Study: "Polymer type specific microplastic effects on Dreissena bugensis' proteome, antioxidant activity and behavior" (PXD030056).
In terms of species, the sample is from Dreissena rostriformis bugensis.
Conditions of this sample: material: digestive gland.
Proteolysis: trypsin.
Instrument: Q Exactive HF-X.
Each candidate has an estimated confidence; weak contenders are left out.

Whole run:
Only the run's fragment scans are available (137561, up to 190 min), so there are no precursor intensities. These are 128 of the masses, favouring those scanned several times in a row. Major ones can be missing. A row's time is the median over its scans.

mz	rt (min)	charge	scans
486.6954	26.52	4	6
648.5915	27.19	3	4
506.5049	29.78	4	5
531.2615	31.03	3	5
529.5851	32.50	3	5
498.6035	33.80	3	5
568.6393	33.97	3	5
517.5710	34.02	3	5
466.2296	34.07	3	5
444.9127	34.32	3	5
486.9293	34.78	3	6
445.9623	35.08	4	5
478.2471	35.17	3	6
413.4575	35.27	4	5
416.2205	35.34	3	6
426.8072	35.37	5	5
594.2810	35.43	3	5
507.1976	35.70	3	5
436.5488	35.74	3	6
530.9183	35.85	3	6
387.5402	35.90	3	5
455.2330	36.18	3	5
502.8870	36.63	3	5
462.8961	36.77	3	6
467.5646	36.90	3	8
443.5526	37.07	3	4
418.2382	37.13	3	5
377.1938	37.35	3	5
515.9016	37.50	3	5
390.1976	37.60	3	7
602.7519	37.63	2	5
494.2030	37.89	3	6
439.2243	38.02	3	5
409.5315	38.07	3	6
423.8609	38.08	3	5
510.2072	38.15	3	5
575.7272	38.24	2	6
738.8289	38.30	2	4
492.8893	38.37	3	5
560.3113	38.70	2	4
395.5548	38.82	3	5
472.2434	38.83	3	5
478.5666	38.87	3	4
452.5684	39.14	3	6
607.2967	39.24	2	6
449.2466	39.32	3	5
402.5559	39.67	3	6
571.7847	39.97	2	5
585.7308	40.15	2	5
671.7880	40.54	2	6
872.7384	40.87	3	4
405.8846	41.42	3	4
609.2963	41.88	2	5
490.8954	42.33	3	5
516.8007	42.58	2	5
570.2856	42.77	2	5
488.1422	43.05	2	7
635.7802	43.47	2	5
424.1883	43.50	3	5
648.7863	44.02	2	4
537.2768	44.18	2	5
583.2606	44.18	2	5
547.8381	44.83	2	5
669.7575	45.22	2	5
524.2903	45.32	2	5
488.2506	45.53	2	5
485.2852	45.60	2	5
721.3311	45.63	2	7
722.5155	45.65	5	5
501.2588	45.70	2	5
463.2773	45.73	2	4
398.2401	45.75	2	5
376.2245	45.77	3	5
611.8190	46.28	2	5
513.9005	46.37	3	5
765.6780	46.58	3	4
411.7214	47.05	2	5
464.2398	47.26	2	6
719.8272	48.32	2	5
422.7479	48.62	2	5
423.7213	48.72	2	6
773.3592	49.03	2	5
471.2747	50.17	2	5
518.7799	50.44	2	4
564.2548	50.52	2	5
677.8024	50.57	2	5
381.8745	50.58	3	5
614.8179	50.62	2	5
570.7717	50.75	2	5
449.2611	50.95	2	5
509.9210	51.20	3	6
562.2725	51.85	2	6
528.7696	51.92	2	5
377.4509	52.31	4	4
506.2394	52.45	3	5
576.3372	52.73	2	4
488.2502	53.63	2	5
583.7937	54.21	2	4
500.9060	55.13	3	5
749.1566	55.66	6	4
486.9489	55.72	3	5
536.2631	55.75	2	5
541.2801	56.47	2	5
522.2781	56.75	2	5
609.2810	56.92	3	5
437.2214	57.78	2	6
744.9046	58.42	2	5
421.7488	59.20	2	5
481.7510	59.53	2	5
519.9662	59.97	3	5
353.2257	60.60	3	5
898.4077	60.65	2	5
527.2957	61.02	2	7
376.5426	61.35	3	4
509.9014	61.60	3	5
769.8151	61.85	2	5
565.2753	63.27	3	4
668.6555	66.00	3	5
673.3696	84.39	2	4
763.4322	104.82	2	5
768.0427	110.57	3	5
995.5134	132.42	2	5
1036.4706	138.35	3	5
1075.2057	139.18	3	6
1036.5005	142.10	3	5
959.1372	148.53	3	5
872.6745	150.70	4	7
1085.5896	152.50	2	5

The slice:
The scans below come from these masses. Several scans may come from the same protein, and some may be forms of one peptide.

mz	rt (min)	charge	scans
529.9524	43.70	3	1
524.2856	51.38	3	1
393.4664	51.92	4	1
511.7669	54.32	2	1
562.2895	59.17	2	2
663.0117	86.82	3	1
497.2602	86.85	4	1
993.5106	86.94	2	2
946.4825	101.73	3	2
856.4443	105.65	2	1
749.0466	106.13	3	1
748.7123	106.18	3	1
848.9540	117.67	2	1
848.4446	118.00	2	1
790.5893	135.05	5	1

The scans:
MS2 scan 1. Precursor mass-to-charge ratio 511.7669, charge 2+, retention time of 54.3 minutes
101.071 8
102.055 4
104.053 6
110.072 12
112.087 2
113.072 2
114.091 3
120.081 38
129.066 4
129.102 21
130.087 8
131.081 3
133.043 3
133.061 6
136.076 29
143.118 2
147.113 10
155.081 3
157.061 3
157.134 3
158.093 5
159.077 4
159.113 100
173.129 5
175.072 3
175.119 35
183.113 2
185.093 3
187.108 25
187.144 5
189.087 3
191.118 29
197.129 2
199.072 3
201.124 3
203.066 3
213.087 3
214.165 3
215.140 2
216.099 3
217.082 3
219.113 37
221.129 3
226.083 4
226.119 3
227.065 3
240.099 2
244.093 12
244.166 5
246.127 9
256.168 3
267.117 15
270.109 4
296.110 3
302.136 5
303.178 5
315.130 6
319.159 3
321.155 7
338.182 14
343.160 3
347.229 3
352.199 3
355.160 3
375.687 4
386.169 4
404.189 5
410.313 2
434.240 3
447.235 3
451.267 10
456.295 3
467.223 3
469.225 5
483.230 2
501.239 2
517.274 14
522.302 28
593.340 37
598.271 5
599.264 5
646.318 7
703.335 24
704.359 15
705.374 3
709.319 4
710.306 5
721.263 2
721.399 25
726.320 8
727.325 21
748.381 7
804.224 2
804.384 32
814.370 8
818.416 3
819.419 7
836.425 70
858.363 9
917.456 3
Annotated peaks:
| m/z | ion |
|---|---|
| 175.119 | y1 |
| 338.182 | y2 |
| 451.267 | y3 |
| 522.302 | y4 |
| 593.340 | y5 |
| 721.399 | y6 |
| 836.425 | y7 |
| 187.108 | b2 |
| 302.136 | b3 |
| 158.093 | y1-NH3 |
| 321.155 | y2-NH3 |
| 434.240 | y3-NH3 |
| 818.416 | y7-H2O |
| 159.113 | a2 |
| 216.099 | internal DQ-CO |
| 244.093 | internal DQ |
| 256.168 | internal AAL |
| 315.130 | internal DQA |
| 343.160 | internal VDQ |
| 386.169 | internal DQAA |
| 101.071 | Q immonium |
| 112.087 | R-NH3 immonium |
| 136.076 | Y immonium |
First choice: SVDQAALYR (confident)
Source protein: Peroxisomal multifunctional enzyme type 2 (DPMN_113046, A0A9D4KHP8, Dreissena polymorpha)

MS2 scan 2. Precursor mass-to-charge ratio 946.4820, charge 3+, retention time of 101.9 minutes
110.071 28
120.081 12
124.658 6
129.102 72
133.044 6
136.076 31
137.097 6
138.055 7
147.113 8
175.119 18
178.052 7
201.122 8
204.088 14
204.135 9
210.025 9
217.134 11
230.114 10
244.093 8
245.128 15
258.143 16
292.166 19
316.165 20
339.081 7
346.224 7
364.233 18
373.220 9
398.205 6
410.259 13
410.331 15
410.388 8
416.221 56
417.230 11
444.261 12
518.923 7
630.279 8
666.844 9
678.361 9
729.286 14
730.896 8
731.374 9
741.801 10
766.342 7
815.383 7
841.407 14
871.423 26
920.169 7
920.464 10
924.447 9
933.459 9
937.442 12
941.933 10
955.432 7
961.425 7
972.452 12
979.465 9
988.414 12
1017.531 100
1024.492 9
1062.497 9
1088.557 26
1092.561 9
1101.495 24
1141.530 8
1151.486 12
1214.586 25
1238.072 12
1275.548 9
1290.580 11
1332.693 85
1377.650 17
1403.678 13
Annotated peaks:
| m/z | ion |
|---|---|
| 175.119 | y1 |
| 417.230 | y8++ |
| 920.464 | y9 |
| 1017.531 | y10 |
| 1088.557 | y11 |
| 1332.693 | y13 |
| 666.844 | y13++ |
| 730.896 | y14++ |
| 364.233 | b3 |
| 678.361 | b6 |
| 841.407 | b7 |
| 972.452 | b8 |
| 1101.495 | b9 |
| 1214.586 | b10 |
| 1377.650 | b11 |
| 346.224 | b3-H2O |
| 955.432 | b8-NH3 |
| 217.134 | internal PF-CO |
| 245.128 | internal PF |
| 292.166 | internal YK |
| 316.165 | internal PFA |
| 373.220 | internal KPF |
| 444.261 | internal KPFA |
| 110.071 | H immonium |
| 120.081 | F immonium |
| 136.076 | Y immonium |
First choice: ILHGEQYMELYKPFAPSGTLTSQAR (confident)
Source protein: Peroxisomal multifunctional enzyme type 2 (DPMN_113046, A0A9D4KHP8, Dreissena polymorpha)

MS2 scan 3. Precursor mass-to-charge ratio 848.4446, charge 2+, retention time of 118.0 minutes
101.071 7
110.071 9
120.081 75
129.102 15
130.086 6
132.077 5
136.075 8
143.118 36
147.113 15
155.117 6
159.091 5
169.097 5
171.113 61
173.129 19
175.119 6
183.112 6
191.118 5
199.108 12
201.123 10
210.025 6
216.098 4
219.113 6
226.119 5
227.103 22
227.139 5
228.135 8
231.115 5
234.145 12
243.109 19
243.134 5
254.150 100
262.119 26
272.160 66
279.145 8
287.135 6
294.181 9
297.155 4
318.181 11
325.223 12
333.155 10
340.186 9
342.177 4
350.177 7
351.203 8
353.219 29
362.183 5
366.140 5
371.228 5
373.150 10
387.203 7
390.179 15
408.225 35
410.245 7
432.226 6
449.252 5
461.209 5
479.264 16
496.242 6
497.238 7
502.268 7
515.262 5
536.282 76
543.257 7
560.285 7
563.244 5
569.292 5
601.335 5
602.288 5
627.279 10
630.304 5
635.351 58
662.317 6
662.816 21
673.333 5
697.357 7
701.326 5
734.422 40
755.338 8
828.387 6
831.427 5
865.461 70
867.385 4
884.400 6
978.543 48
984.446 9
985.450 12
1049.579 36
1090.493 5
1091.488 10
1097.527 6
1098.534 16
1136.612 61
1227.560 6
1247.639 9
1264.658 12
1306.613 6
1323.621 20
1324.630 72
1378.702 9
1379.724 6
Annotated peaks:
| m/z | ion |
|---|---|
| 147.113 | y1 |
| 294.181 | y2 |
| 351.203 | y3 |
| 408.225 | y4 |
| 479.264 | y5 |
| 536.282 | y6 |
| 635.351 | y7 |
| 734.422 | y8 |
| 865.461 | y9 |
| 978.543 | y10 |
| 1049.579 | y11 |
| 1136.612 | y12 |
| 1264.658 | y13 |
| 1378.702 | y14 |
| 171.113 | b2 |
| 318.181 | b3 |
| 432.226 | b4 |
| 560.285 | b5 |
| 831.427 | b8 |
| 129.102 | y1-H2O |
| 130.086 | y1-NH3 |
| 1247.639 | y13-NH3 |
| 543.257 | b5-NH3 |
| 701.326 | b7-NH3 |
| 143.118 | a2 |
| 191.118 | internal AF-CO |
| 216.098 | internal QS |
| 219.113 | internal AF |
| 228.135 | internal VGA |
| 231.115 | internal MV |
| 243.109 | internal NQ |
| 254.150 | internal SAI-H2O |
| 262.119 | internal FN |
| 272.160 | internal SAI |
| 287.135 | internal QSA |
| 333.155 | internal AFN |
| 390.179 | internal FNQ |
| 101.071 | Q immonium |
| 120.081 | F immonium |
First choice: VAFNQSAIMVVGAGGFK (confident)
Source protein: Peroxisomal multifunctional enzyme type 2 (DPMN_113046, A0A9D4KHP8, Dreissena polymorpha)

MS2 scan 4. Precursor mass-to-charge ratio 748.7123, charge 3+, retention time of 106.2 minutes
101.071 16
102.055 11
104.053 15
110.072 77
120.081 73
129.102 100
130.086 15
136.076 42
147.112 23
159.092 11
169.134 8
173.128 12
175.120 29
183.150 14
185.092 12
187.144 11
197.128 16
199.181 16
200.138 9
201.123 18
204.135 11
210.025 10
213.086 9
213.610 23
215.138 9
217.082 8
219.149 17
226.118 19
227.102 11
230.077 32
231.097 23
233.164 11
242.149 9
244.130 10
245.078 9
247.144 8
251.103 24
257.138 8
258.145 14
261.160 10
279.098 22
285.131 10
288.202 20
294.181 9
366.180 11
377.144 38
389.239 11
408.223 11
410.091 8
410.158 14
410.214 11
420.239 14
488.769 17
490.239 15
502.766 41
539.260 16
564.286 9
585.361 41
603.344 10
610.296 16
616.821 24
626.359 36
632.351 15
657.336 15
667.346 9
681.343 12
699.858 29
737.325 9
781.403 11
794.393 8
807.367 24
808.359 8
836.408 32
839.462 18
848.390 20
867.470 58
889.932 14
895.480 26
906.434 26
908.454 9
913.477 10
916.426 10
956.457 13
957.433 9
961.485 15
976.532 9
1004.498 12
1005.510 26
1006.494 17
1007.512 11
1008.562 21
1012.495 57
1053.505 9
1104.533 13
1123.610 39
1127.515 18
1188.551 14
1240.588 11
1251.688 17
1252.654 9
Annotated peaks:
| m/z | ion |
|---|---|
| 147.112 | y1 |
| 294.181 | y2 |
| 408.223 | y4 |
| 539.260 | y5 |
| 610.296 | y6 |
| 681.343 | y7 |
| 1012.495 | y10 |
| 1127.515 | y11 |
| 1240.588 | y12 |
| 794.393 | y15++ |
| 215.138 | b2 |
| 657.336 | b6 |
| 867.470 | b8 |
| 502.766 | b9++ |
| 616.821 | b11++ |
| 129.102 | y1-H2O |
| 130.086 | y1-NH3 |
| 1006.494 | y19-H2O++ |
| 197.128 | b2-H2O |
| 699.858 | b13-H2O++ |
| 187.144 | a2 |
| 104.053 | M immonium |
| 110.072 | H immonium |
| 120.081 | F immonium |
First choice: LTGDRNPLHIDPSFAAMGGFK (confident)
Source protein: Peroxisomal multifunctional enzyme type 2 (DPMN_113046, A0A9D4KHP8, Dreissena polymorpha)
Probably co-isolated: VFKDLFYPVIEK, charge 2, m/z 749.42; its peaks: b2 247.144, y3 389.239, y5 585.361, b5 603.344, b7 913.477, y10 1251.688

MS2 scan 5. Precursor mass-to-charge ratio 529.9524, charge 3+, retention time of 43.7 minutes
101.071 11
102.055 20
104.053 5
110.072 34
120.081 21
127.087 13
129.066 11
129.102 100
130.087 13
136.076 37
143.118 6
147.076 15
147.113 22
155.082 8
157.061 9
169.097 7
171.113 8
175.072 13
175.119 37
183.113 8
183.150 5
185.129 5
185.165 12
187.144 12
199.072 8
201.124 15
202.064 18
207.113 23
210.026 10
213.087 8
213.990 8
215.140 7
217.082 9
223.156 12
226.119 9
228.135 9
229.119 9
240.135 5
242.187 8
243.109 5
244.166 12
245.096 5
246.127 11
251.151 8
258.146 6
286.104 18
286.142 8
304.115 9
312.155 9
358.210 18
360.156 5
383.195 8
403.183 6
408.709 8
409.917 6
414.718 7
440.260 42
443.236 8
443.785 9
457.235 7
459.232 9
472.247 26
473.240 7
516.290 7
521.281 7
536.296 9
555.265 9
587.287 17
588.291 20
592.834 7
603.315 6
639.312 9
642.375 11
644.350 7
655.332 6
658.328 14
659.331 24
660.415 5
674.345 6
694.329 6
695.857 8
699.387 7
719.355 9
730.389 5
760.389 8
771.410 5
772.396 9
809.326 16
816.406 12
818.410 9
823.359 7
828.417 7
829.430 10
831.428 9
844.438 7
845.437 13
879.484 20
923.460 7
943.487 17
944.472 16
Annotated peaks:
| m/z | ion |
|---|---|
| 175.119 | y1 |
| 440.260 | y4 |
| 699.387 | y6 |
| 943.487 | y8 |
| 472.247 | y8++ |
| 536.296 | y9++ |
| 592.834 | y10++ |
| 642.375 | y11++ |
| 175.072 | b2 |
| 304.115 | b3 |
| 403.183 | b4 |
| 644.350 | b6 |
| 879.484 | y8-CH4SO |
| 157.061 | b2-H2O |
| 286.104 | b3-H2O |
| 147.076 | a2 |
| 102.055 | E immonium |
| 104.053 | M immonium |
First choice: SSEVLKPM[Oxidation]MKPPAR via the M+1 peak (leaning); SSEVLKPMM[Oxidation]KPPAR via the M+1 peak (doubtful)
Same sequence; the site is what is uncertain.
Source protein: Peroxisomal multifunctional enzyme type 2 (DPMN_113046, A0A9D4KHP8, Dreissena polymorpha)

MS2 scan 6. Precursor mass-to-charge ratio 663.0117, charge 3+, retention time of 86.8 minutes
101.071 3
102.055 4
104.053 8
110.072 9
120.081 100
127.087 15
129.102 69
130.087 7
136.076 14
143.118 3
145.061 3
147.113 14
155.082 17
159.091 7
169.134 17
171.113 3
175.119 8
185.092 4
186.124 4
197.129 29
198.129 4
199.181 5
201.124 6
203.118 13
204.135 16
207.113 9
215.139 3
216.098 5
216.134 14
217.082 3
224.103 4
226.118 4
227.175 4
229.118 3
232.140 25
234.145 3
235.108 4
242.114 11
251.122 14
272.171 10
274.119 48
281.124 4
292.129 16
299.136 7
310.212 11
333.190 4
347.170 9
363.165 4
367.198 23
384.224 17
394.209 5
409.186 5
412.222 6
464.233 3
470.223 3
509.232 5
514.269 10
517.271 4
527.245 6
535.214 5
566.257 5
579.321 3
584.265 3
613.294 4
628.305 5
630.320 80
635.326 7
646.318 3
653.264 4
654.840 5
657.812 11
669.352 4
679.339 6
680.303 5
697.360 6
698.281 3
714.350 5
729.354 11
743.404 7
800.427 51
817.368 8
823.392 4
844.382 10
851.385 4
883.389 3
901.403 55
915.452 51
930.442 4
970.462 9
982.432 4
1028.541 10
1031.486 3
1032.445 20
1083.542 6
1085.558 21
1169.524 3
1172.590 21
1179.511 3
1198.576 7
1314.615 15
Annotated peaks:
| m/z | ion |
|---|---|
| 147.113 | y1 |
| 333.190 | y2 |
| 464.233 | y3 |
| 680.303 | y5 |
| 817.368 | y6 |
| 409.186 | y6++ |
| 930.442 | y7 |
| 1031.486 | y8 |
| 1314.615 | y11 |
| 657.812 | y11++ |
| 714.350 | y12++ |
| 235.108 | b2 |
| 129.102 | y1-H2O |
| 130.087 | y1-NH3 |
| 224.103 | y3-NH3++ |
| 281.124 | y4-H2O++ |
| 207.113 | a2 |
| 102.055 | E immonium |
| 104.053 | M immonium |
| 110.072 | H immonium |
| 120.081 | F immonium |
| 159.091 | W immonium |
First choice: FSKPVLPGETIHTDMWK via the M+1 peak (fairly confident)
Source protein: Peroxisomal multifunctional enzyme type 2 (DPMN_113046, A0A9D4KHP8, Dreissena polymorpha)

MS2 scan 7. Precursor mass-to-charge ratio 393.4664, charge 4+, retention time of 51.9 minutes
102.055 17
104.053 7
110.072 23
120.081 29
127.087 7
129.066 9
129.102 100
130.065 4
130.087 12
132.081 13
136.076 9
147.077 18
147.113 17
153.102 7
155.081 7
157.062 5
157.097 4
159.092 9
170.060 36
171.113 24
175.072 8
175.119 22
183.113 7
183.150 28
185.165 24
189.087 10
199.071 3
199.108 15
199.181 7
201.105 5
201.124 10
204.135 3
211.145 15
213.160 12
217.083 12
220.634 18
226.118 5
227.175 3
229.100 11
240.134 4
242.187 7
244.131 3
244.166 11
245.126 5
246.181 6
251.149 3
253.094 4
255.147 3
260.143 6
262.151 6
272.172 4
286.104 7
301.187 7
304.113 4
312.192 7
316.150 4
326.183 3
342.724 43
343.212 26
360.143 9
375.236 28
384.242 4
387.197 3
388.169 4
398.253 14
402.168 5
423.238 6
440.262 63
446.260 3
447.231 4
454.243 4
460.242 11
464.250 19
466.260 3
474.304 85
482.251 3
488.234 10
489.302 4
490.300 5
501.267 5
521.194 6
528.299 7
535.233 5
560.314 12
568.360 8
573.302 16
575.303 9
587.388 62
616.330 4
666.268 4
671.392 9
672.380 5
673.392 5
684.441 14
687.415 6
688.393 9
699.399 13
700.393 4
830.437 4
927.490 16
Annotated peaks:
| m/z | ion |
|---|---|
| 175.119 | y1 |
| 343.212 | y3 |
| 440.262 | y4 |
| 220.634 | y4++ |
| 568.360 | y5 |
| 699.399 | y6 |
| 830.437 | y7 |
| 927.490 | y8 |
| 464.250 | y8++ |
| 528.299 | y9++ |
| 466.260 | y12+++ |
| 175.072 | b2 |
| 304.113 | b3 |
| 326.183 | y3-NH3 |
| 423.238 | y4-NH3 |
| 157.062 | b2-H2O |
| 286.104 | b3-H2O |
| 147.077 | a2 |
| 316.150 | internal SEV |
| 360.143 | internal PMM |
| 488.234 | internal KPMM |
| 102.055 | E immonium |
| 104.053 | M immonium |
First choice: SSEVLKPMMKPPAR (confident)
Source protein: Peroxisomal multifunctional enzyme type 2 (DPMN_113046, A0A9D4KHP8, Dreissena polymorpha)

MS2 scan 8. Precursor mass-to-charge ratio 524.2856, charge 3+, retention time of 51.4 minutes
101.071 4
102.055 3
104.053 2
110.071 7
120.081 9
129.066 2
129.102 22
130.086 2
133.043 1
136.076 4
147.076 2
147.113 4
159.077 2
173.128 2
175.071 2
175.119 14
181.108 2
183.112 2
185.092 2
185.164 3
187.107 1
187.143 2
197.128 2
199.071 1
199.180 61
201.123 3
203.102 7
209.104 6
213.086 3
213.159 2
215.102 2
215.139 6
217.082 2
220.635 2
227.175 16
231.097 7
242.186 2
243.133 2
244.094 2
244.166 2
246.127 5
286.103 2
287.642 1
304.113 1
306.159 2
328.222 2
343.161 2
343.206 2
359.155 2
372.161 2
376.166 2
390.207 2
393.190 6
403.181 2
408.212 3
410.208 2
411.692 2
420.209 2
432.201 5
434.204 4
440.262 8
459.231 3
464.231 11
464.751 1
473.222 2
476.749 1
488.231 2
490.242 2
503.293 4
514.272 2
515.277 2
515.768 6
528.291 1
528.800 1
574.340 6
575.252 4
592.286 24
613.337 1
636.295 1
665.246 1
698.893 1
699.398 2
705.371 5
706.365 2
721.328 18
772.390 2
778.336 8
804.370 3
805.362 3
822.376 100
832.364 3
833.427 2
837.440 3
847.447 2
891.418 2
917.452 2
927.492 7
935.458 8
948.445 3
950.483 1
The same neutral mass as scan 7, at another charge. Shared peaks include scan 7's b3, y1, y3, y4, y4++, y6, y8 and y9++.
Annotated peaks:
| m/z | ion |
|---|---|
| 175.119 | y1 |
| 343.206 | y3 |
| 440.262 | y4 |
| 220.635 | y4++ |
| 699.398 | y6 |
| 927.492 | y8 |
| 528.291 | y9++ |
| 698.893 | y12++ |
| 175.071 | b2 |
| 304.113 | b3 |
| 403.181 | b4 |
| 286.103 | b3-H2O |
| 147.076 | a2 |
| 102.055 | E immonium |
| 104.053 | M immonium |
First choice: SSEVLKPMMKPPAR (fairly confident)
Source protein: Peroxisomal multifunctional enzyme type 2 (DPMN_113046, A0A9D4KHP8, Dreissena polymorpha)

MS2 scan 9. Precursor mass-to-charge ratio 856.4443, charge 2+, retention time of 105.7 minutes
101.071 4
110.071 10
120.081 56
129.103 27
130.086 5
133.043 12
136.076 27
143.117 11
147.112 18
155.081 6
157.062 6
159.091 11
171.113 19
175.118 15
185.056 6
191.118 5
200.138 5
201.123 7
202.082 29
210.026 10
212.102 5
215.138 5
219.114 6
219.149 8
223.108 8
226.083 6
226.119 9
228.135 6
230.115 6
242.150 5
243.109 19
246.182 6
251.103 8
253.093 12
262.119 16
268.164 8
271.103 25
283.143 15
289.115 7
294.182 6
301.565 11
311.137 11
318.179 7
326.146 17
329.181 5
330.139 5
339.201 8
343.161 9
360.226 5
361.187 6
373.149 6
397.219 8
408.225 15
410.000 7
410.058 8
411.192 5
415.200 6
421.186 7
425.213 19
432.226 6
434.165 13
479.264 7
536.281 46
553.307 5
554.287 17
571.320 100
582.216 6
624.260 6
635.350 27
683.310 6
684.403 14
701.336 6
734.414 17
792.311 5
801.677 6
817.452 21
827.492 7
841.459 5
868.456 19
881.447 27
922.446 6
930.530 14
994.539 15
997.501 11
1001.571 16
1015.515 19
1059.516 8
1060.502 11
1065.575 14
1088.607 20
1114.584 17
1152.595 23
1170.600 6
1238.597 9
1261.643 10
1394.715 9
Relative to scan 3, this peptide measures about 16.00 Da heavier. The peaks in common include that scan's b4, y1, y2, y4, y5, y6, y7 and y8. Moved by the same mass: scan 3's y9 to 881.447, y10 to 994.539, y11 to 1065.575, y12 to 1152.595, y14 to 1394.715.
Annotated peaks:
| m/z | ion |
|---|---|
| 147.112 | y1 |
| 294.182 | y2 |
| 408.225 | y4 |
| 479.264 | y5 |
| 536.281 | y6 |
| 635.350 | y7 |
| 734.414 | y8 |
| 881.447 | y9 |
| 994.539 | y10 |
| 1065.575 | y11 |
| 1152.595 | y12 |
| 1394.715 | y14 |
| 171.113 | b2 |
| 318.179 | b3 |
| 432.226 | b4 |
| 129.103 | y1-H2O |
| 130.086 | y1-NH3 |
| 817.452 | y9-CH4SO |
| 1001.571 | y11-CH4SO |
| 1088.607 | y12-CH4SO |
| 415.200 | b4-NH3 |
| 701.336 | b7-NH3 |
| 1059.516 | b10-H2O |
| 1060.502 | b10-NH3 |
| 143.117 | a2 |
| 228.135 | internal VGA |
| 243.109 | internal GAGG |
| 262.119 | internal GGF |
| 330.139 | internal NQS |
| 101.071 | Q immonium |
| 120.081 | F immonium |
First choice: VAFNQSAIM[Oxidation]VVGAGGFK (confident)
Source protein: Peroxisomal multifunctional enzyme type 2 (DPMN_113046, A0A9D4KHP8, Dreissena polymorpha)

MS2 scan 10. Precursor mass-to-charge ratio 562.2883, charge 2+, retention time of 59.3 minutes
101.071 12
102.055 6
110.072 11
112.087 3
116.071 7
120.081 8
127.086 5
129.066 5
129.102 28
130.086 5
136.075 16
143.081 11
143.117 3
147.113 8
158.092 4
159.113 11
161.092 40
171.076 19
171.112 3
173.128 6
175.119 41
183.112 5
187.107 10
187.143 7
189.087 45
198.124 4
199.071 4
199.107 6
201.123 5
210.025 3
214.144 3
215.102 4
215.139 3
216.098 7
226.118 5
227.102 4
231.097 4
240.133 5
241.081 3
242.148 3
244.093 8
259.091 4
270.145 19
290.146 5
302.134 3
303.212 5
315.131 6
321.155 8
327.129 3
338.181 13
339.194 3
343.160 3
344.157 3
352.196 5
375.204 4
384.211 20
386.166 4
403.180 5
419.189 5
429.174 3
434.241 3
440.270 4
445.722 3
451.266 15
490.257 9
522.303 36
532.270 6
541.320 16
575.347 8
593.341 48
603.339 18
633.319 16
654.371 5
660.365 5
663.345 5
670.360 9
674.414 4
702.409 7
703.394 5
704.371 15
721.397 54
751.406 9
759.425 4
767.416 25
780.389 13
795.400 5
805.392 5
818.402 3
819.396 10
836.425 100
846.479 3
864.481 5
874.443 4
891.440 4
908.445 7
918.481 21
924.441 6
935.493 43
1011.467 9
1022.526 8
Against scan 1, this peptide measures about 101.04 Da heavier. The peaks in common include that scan's y1, y2, y3, y4, y5, y6 and y7. Moved by the same mass: scan 1's b3 to 403.180 (b4 here).
Annotated peaks:
| m/z | ion |
|---|---|
| 175.119 | y1 |
| 338.181 | y2 |
| 451.266 | y3 |
| 522.303 | y4 |
| 593.341 | y5 |
| 721.397 | y6 |
| 836.425 | y7 |
| 935.493 | y8 |
| 1022.526 | y9 |
| 189.087 | b2 |
| 403.180 | b4 |
| 158.092 | y1-NH3 |
| 321.155 | y2-NH3 |
| 434.241 | y3-NH3 |
| 704.371 | y6-NH3 |
| 819.396 | y7-NH3 |
| 171.076 | b2-H2O |
| 270.145 | b3-H2O |
| 161.092 | a2 |
| 143.081 | internal AA |
| 159.113 | internal SV-CO |
| 187.107 | internal SV |
| 215.102 | internal VD |
| 216.098 | internal DQ-CO |
| 244.093 | internal DQ |
| 302.134 | internal SVD |
| 315.131 | internal DQA |
| 343.160 | internal VDQ |
| 386.166 | internal DQAA |
| 101.071 | Q immonium |
| 112.087 | R-NH3 immonium |
| 136.075 | Y immonium |
First choice: TSVDQAALYR (confident)
Source protein: Peroxisomal multifunctional enzyme type 2 (DPMN_113046, A0A9D4KHP8, Dreissena polymorpha)

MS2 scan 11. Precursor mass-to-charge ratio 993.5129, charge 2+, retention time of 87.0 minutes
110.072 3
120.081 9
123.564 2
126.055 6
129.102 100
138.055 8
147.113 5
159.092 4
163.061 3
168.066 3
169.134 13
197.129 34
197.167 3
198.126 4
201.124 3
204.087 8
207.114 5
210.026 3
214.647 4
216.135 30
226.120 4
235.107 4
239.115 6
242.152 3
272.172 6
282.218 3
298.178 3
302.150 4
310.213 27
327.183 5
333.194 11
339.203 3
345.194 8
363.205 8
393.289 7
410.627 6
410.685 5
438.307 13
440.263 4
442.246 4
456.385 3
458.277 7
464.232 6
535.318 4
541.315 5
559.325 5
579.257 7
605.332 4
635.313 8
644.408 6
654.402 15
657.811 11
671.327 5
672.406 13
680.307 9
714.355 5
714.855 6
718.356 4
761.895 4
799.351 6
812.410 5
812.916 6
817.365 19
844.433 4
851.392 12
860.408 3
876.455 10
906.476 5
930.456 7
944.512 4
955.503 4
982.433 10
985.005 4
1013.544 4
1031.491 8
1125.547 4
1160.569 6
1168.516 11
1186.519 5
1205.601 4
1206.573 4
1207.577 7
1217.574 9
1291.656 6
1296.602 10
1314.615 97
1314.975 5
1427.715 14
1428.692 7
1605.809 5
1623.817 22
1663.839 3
Annotated peaks:
| m/z | ion |
|---|---|
| 147.113 | y1 |
| 333.194 | y2 |
| 464.232 | y3 |
| 579.257 | y4 |
| 680.307 | y5 |
| 817.365 | y6 |
| 930.456 | y7 |
| 1031.491 | y8 |
| 1217.574 | y10 |
| 1314.615 | y11 |
| 657.811 | y11++ |
| 1427.715 | y12 |
| 714.355 | y12++ |
| 1623.817 | y14 |
| 812.410 | y14++ |
| 876.455 | y15++ |
| 235.107 | b2 |
| 363.205 | b3 |
| 559.325 | b5 |
| 672.406 | b6 |
| 761.895 | b14++ |
| 129.102 | y1-H2O |
| 799.351 | y6-H2O |
| 1296.602 | y11-H2O |
| 1605.809 | y14-H2O |
| 345.194 | b3-H2O |
| 442.246 | b4-H2O |
| 541.315 | b5-H2O |
| 654.402 | b6-H2O |
| 207.114 | a2 |
| 644.408 | a6 |
| 985.005 | precursor-NH3++ |
| 169.134 | internal PV-CO |
| 197.129 | internal PV |
| 216.135 | internal SK |
| 239.115 | internal HT |
| 310.213 | internal PVL |
| 438.307 | internal KPVL |
| 635.313 | internal PGETIH |
| 110.072 | H immonium |
| 120.081 | F immonium |
| 159.092 | W immonium |
| 714.855 | y12++ 13C |
| 812.916 | y14++ 13C |
First choice: FSKPVLPGETIHTDMWK (confident)
Source protein: Peroxisomal multifunctional enzyme type 2 (DPMN_113046, A0A9D4KHP8, Dreissena polymorpha)

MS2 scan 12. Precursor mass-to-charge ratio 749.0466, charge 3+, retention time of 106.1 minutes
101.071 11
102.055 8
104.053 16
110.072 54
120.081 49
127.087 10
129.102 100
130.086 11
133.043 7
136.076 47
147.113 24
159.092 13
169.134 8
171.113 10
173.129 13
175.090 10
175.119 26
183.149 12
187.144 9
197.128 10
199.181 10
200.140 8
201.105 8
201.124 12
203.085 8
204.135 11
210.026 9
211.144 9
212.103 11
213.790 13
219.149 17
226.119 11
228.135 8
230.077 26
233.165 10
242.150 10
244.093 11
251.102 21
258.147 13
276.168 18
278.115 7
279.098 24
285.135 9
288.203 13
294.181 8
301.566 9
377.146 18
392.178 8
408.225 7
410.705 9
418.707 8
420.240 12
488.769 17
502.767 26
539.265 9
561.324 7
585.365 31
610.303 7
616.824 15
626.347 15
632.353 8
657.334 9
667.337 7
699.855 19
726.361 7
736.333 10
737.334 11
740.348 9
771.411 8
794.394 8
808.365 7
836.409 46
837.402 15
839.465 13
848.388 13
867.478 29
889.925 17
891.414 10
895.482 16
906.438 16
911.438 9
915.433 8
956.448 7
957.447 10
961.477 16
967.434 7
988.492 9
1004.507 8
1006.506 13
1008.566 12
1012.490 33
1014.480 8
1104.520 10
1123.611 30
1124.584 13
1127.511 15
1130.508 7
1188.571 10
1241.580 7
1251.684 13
Annotated peaks:
| m/z | ion |
|---|---|
| 147.113 | y1 |
| 294.181 | y2 |
| 408.225 | y4 |
| 539.265 | y5 |
| 610.303 | y6 |
| 915.433 | y9 |
| 1012.490 | y10 |
| 1127.511 | y11 |
| 794.394 | y15++ |
| 657.334 | b6 |
| 867.478 | b8 |
| 502.767 | b9++ |
| 616.824 | b11++ |
| 129.102 | y1-H2O |
| 130.086 | y1-NH3 |
| 276.168 | y2-H2O |
| 1006.506 | y19-H2O++ |
| 197.128 | b2-H2O |
| 699.855 | b13-H2O++ |
| 187.144 | a2 |
| 104.053 | M immonium |
| 110.072 | H immonium |
| 120.081 | F immonium |
First choice: LTGDRNPLHIDPSFAAMGGFK via the M+1 peak (confident)
Source protein: Peroxisomal multifunctional enzyme type 2 (DPMN_113046, A0A9D4KHP8, Dreissena polymorpha)

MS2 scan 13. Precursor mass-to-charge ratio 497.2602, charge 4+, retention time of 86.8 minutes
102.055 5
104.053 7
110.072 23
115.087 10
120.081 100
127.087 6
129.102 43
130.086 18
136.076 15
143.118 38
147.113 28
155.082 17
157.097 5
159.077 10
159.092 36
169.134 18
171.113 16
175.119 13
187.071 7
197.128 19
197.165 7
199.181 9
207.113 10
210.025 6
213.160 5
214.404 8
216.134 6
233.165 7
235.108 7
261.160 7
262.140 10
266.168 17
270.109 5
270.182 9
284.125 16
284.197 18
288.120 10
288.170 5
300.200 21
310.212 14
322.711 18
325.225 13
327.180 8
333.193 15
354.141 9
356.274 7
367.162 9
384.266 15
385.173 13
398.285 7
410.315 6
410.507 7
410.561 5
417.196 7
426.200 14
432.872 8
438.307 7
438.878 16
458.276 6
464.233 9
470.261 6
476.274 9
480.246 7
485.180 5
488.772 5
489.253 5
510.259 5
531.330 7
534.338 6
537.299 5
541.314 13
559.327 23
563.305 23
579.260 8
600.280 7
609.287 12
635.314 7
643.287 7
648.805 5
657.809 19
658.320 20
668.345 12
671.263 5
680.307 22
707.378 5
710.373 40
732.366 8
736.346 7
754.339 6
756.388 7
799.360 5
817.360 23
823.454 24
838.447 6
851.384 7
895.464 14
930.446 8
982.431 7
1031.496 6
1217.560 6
The same neutral mass as scan 11, in a different charge state and at about the same time. The peaks in common include scan 11's y3, y4, y5, y6, y7, y8, y10 and y11++.
Annotated peaks:
| m/z | ion |
|---|---|
| 147.113 | y1 |
| 333.193 | y2 |
| 464.233 | y3 |
| 579.260 | y4 |
| 680.307 | y5 |
| 817.360 | y6 |
| 930.446 | y7 |
| 1031.496 | y8 |
| 1217.560 | y10 |
| 609.287 | y10++ |
| 657.809 | y11++ |
| 438.878 | y11+++ |
| 235.108 | b2 |
| 559.327 | b5 |
| 129.102 | y1-H2O |
| 130.086 | y1-NH3 |
| 799.360 | y6-H2O |
| 600.280 | y10-H2O++ |
| 648.805 | y11-H2O++ |
| 541.314 | b5-H2O |
| 207.113 | a2 |
| 531.330 | a5 |
| 270.109 | internal GET-H2O |
| 284.125 | internal PGE |
| 288.120 | internal GET |
| 310.212 | internal PVL |
| 325.225 | internal KPV |
| 354.141 | internal HTD |
| 385.173 | internal PGET |
| 438.307 | internal KPVL |
| 485.180 | internal HTDM |
| 635.314 | internal PGETIH |
| 102.055 | E immonium |
| 104.053 | M immonium |
| 110.072 | H immonium |
| 120.081 | F immonium |
| 159.092 | W immonium |
First choice: FSKPVLPGETIHTDMWK (confident)
Source protein: Peroxisomal multifunctional enzyme type 2 (DPMN_113046, A0A9D4KHP8, Dreissena polymorpha)

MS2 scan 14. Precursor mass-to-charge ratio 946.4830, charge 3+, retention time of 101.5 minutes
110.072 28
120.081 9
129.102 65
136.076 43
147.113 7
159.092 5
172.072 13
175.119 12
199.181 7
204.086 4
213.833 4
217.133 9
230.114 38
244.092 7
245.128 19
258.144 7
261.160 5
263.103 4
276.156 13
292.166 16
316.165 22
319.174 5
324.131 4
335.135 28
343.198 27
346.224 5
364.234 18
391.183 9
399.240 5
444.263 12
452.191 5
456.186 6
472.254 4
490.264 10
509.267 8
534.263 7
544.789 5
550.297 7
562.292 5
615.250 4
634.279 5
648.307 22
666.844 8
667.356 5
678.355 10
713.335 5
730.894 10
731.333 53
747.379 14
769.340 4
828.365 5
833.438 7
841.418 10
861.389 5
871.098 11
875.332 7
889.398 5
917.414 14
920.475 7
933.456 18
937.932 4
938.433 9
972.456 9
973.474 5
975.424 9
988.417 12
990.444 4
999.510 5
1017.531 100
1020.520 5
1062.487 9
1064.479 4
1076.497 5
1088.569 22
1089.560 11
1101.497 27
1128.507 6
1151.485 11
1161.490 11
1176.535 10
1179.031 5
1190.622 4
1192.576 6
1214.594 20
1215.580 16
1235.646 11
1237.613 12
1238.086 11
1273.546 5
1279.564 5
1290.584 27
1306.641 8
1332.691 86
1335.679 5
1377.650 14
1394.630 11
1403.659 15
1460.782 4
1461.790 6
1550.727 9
The same precursor as scan 2 and at about the same time. Recurring here: scan 2's b11, y1, y9, y10, y11, y13, y13++ and y14++.
Annotated peaks:
| m/z | ion |
|---|---|
| 175.119 | y1 |
| 562.292 | y5 |
| 833.438 | y8 |
| 920.475 | y9 |
| 1017.531 | y10 |
| 509.267 | y10++ |
| 1088.569 | y11 |
| 544.789 | y11++ |
| 1235.646 | y12 |
| 1332.691 | y13 |
| 666.844 | y13++ |
| 1460.782 | y14 |
| 730.894 | y14++ |
| 1237.613 | y22++ |
| 364.234 | b3 |
| 550.297 | b5 |
| 678.355 | b6 |
| 841.418 | b7 |
| 972.456 | b8 |
| 1101.497 | b9 |
| 1214.594 | b10 |
| 1377.650 | b11 |
| 999.510 | y10-H2O |
| 346.224 | b3-H2O |
| 199.181 | a2 |
| 316.165 | internal PFA |
| 324.131 | internal HGE |
| 444.263 | internal KPFA |
| 452.191 | internal HGEQ |
| 110.072 | H immonium |
| 120.081 | F immonium |
| 136.076 | Y immonium |
| 1461.790 | y14 13C |
First choice: ILHGEQYMELYKPFAPSGTLTSQAR (confident)
Source protein: Peroxisomal multifunctional enzyme type 2 (DPMN_113046, A0A9D4KHP8, Dreissena polymorpha)

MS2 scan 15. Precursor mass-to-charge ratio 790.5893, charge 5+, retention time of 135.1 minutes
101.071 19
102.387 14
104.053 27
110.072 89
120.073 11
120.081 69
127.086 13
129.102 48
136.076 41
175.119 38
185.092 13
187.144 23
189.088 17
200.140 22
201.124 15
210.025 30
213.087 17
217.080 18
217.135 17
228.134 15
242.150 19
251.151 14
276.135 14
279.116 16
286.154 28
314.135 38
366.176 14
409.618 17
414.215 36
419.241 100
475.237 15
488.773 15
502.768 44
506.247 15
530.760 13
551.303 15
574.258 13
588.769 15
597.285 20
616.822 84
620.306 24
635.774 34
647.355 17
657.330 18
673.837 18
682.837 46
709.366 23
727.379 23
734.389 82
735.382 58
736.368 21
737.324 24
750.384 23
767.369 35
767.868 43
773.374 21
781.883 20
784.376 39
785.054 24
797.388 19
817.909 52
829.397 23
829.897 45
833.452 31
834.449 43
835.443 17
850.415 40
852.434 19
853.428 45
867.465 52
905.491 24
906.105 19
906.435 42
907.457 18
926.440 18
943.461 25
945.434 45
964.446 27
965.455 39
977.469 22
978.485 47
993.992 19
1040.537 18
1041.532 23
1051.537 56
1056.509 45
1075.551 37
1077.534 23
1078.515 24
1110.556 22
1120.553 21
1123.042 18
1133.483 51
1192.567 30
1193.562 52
Annotated peaks:
| m/z | ion |
|---|---|
| 175.119 | y1 |
| 551.303 | y5 |
| 945.434 | y8 |
| 1133.483 | y10 |
| 635.774 | y11++ |
| 797.388 | y14++ |
| 1056.509 | y19++ |
| 906.105 | y25+++ |
| 657.330 | b6 |
| 867.465 | b8 |
| 502.768 | b9++ |
| 616.822 | b11++ |
| 817.909 | b15++ |
| 853.428 | b16++ |
| 767.369 | y7-H2O |
| 736.368 | b7-H2O |
| 187.144 | a2 |
| 276.135 | internal GFA |
| 366.176 | internal HID |
| 104.053 | M immonium |
| 110.072 | H immonium |
| 120.081 | F immonium |
| 906.435 | y25+++ 13C |
First choice: LTGDRNPLHIDPSFAAMGGFKQ[Deamidated]PILHGMC[Carbamidomethyl]SFGFATR via the M+1 peak (leaning); LTGDRNPLHIDPSFAAMGGFKQPILHGMC[Carbamidomethyl]SFGFATR via the M+2 peak (doubtful)
The extra dalton could be deamidation or an isotope peak.
Source protein: Peroxisomal multifunctional enzyme type 2 (DPMN_113046, A0A9D4KHP8, Dreissena polymorpha)

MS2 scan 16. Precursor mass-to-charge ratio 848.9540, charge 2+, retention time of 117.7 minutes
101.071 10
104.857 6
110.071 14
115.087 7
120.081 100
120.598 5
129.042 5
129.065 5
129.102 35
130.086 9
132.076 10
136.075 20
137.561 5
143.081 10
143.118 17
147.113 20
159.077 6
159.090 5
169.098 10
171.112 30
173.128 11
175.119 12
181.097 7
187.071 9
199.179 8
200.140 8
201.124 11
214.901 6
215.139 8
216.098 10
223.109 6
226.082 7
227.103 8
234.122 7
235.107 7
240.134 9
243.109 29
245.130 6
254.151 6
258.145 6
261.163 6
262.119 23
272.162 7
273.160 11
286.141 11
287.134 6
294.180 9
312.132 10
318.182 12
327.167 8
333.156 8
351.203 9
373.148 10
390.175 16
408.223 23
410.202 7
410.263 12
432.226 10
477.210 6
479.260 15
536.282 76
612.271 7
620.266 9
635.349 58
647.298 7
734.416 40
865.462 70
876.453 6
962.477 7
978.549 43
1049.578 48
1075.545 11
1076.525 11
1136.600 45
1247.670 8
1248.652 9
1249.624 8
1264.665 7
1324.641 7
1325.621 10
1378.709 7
Annotated peaks:
| m/z | ion |
|---|---|
| 147.113 | y1 |
| 294.180 | y2 |
| 351.203 | y3 |
| 408.223 | y4 |
| 479.260 | y5 |
| 536.282 | y6 |
| 635.349 | y7 |
| 734.416 | y8 |
| 865.462 | y9 |
| 978.549 | y10 |
| 1049.578 | y11 |
| 1136.600 | y12 |
| 1264.665 | y13 |
| 1378.709 | y14 |
| 171.112 | b2 |
| 318.182 | b3 |
| 432.226 | b4 |
| 962.477 | b9 |
| 129.102 | y1-H2O |
| 130.086 | y1-NH3 |
| 143.118 | a2 |
| 129.065 | internal GA |
| 159.077 | internal SA |
| 216.098 | internal QS |
| 234.122 | internal FN-CO |
| 243.109 | internal NQ |
| 245.130 | internal IM |
| 254.151 | internal SAI-H2O |
| 262.119 | internal FN |
| 272.162 | internal SAI |
| 287.134 | internal QSA |
| 333.156 | internal AFN |
| 390.175 | internal FNQ |
| 477.210 | internal FNQS |
| 101.071 | Q immonium |
| 120.081 | F immonium |
First choice: VAFNQSAIMVVGAGGFK via the M+1 peak (confident)
Source protein: Peroxisomal multifunctional enzyme type 2 (DPMN_113046, A0A9D4KHP8, Dreissena polymorpha)

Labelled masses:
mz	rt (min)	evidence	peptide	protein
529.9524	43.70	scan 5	SSEVLKPM[Oxidation]MKPPAR via the M+1 peak (site uncertain)	Peroxisomal multifunctional enzyme type 2 (A0A9D4KHP8)
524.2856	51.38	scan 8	SSEVLKPMMKPPAR	Peroxisomal multifunctional enzyme type 2 (A0A9D4KHP8)
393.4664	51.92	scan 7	SSEVLKPMMKPPAR	Peroxisomal multifunctional enzyme type 2 (A0A9D4KHP8)
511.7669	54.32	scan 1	SVDQAALYR	Peroxisomal multifunctional enzyme type 2 (A0A9D4KHP8)
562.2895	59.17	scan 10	TSVDQAALYR	Peroxisomal multifunctional enzyme type 2 (A0A9D4KHP8)
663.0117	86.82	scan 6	FSKPVLPGETIHTDMWK via the M+1 peak	Peroxisomal multifunctional enzyme type 2 (A0A9D4KHP8)
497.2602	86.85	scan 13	FSKPVLPGETIHTDMWK	Peroxisomal multifunctional enzyme type 2 (A0A9D4KHP8)
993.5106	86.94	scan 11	FSKPVLPGETIHTDMWK	Peroxisomal multifunctional enzyme type 2 (A0A9D4KHP8)
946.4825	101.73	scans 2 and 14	ILHGEQYMELYKPFAPSGTLTSQAR	Peroxisomal multifunctional enzyme type 2 (A0A9D4KHP8)
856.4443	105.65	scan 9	VAFNQSAIM[Oxidation]VVGAGGFK	Peroxisomal multifunctional enzyme type 2 (A0A9D4KHP8)
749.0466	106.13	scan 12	LTGDRNPLHIDPSFAAMGGFK via the M+1 peak	Peroxisomal multifunctional enzyme type 2 (A0A9D4KHP8)
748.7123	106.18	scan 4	LTGDRNPLHIDPSFAAMGGFK	Peroxisomal multifunctional enzyme type 2 (A0A9D4KHP8)
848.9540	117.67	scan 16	VAFNQSAIMVVGAGGFK via the M+1 peak	Peroxisomal multifunctional enzyme type 2 (A0A9D4KHP8)
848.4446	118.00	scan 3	VAFNQSAIMVVGAGGFK	Peroxisomal multifunctional enzyme type 2 (A0A9D4KHP8)
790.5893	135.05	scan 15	LTGDRNPLHIDPSFAAMGGFKQ[Deamidated]PILHGMC[Carbamidomethyl]SFGFATR via the M+1 peak (uncertain)	Peroxisomal multifunctional enzyme type 2 (A0A9D4KHP8)

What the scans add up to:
- Scans 1, 2, 3, 4, 5, 6, 7, 8, 9, 10, 11, 12, 13, 14, 15 and 16: 8 peptides of Peroxisomal multifunctional enzyme type 2 (DPMN_113046, A0A9D4KHP8, Dreissena polymorpha). These scans cover residues 414-438, 465-481, 485-498, 508-553 and 574-590 of its 750 residues.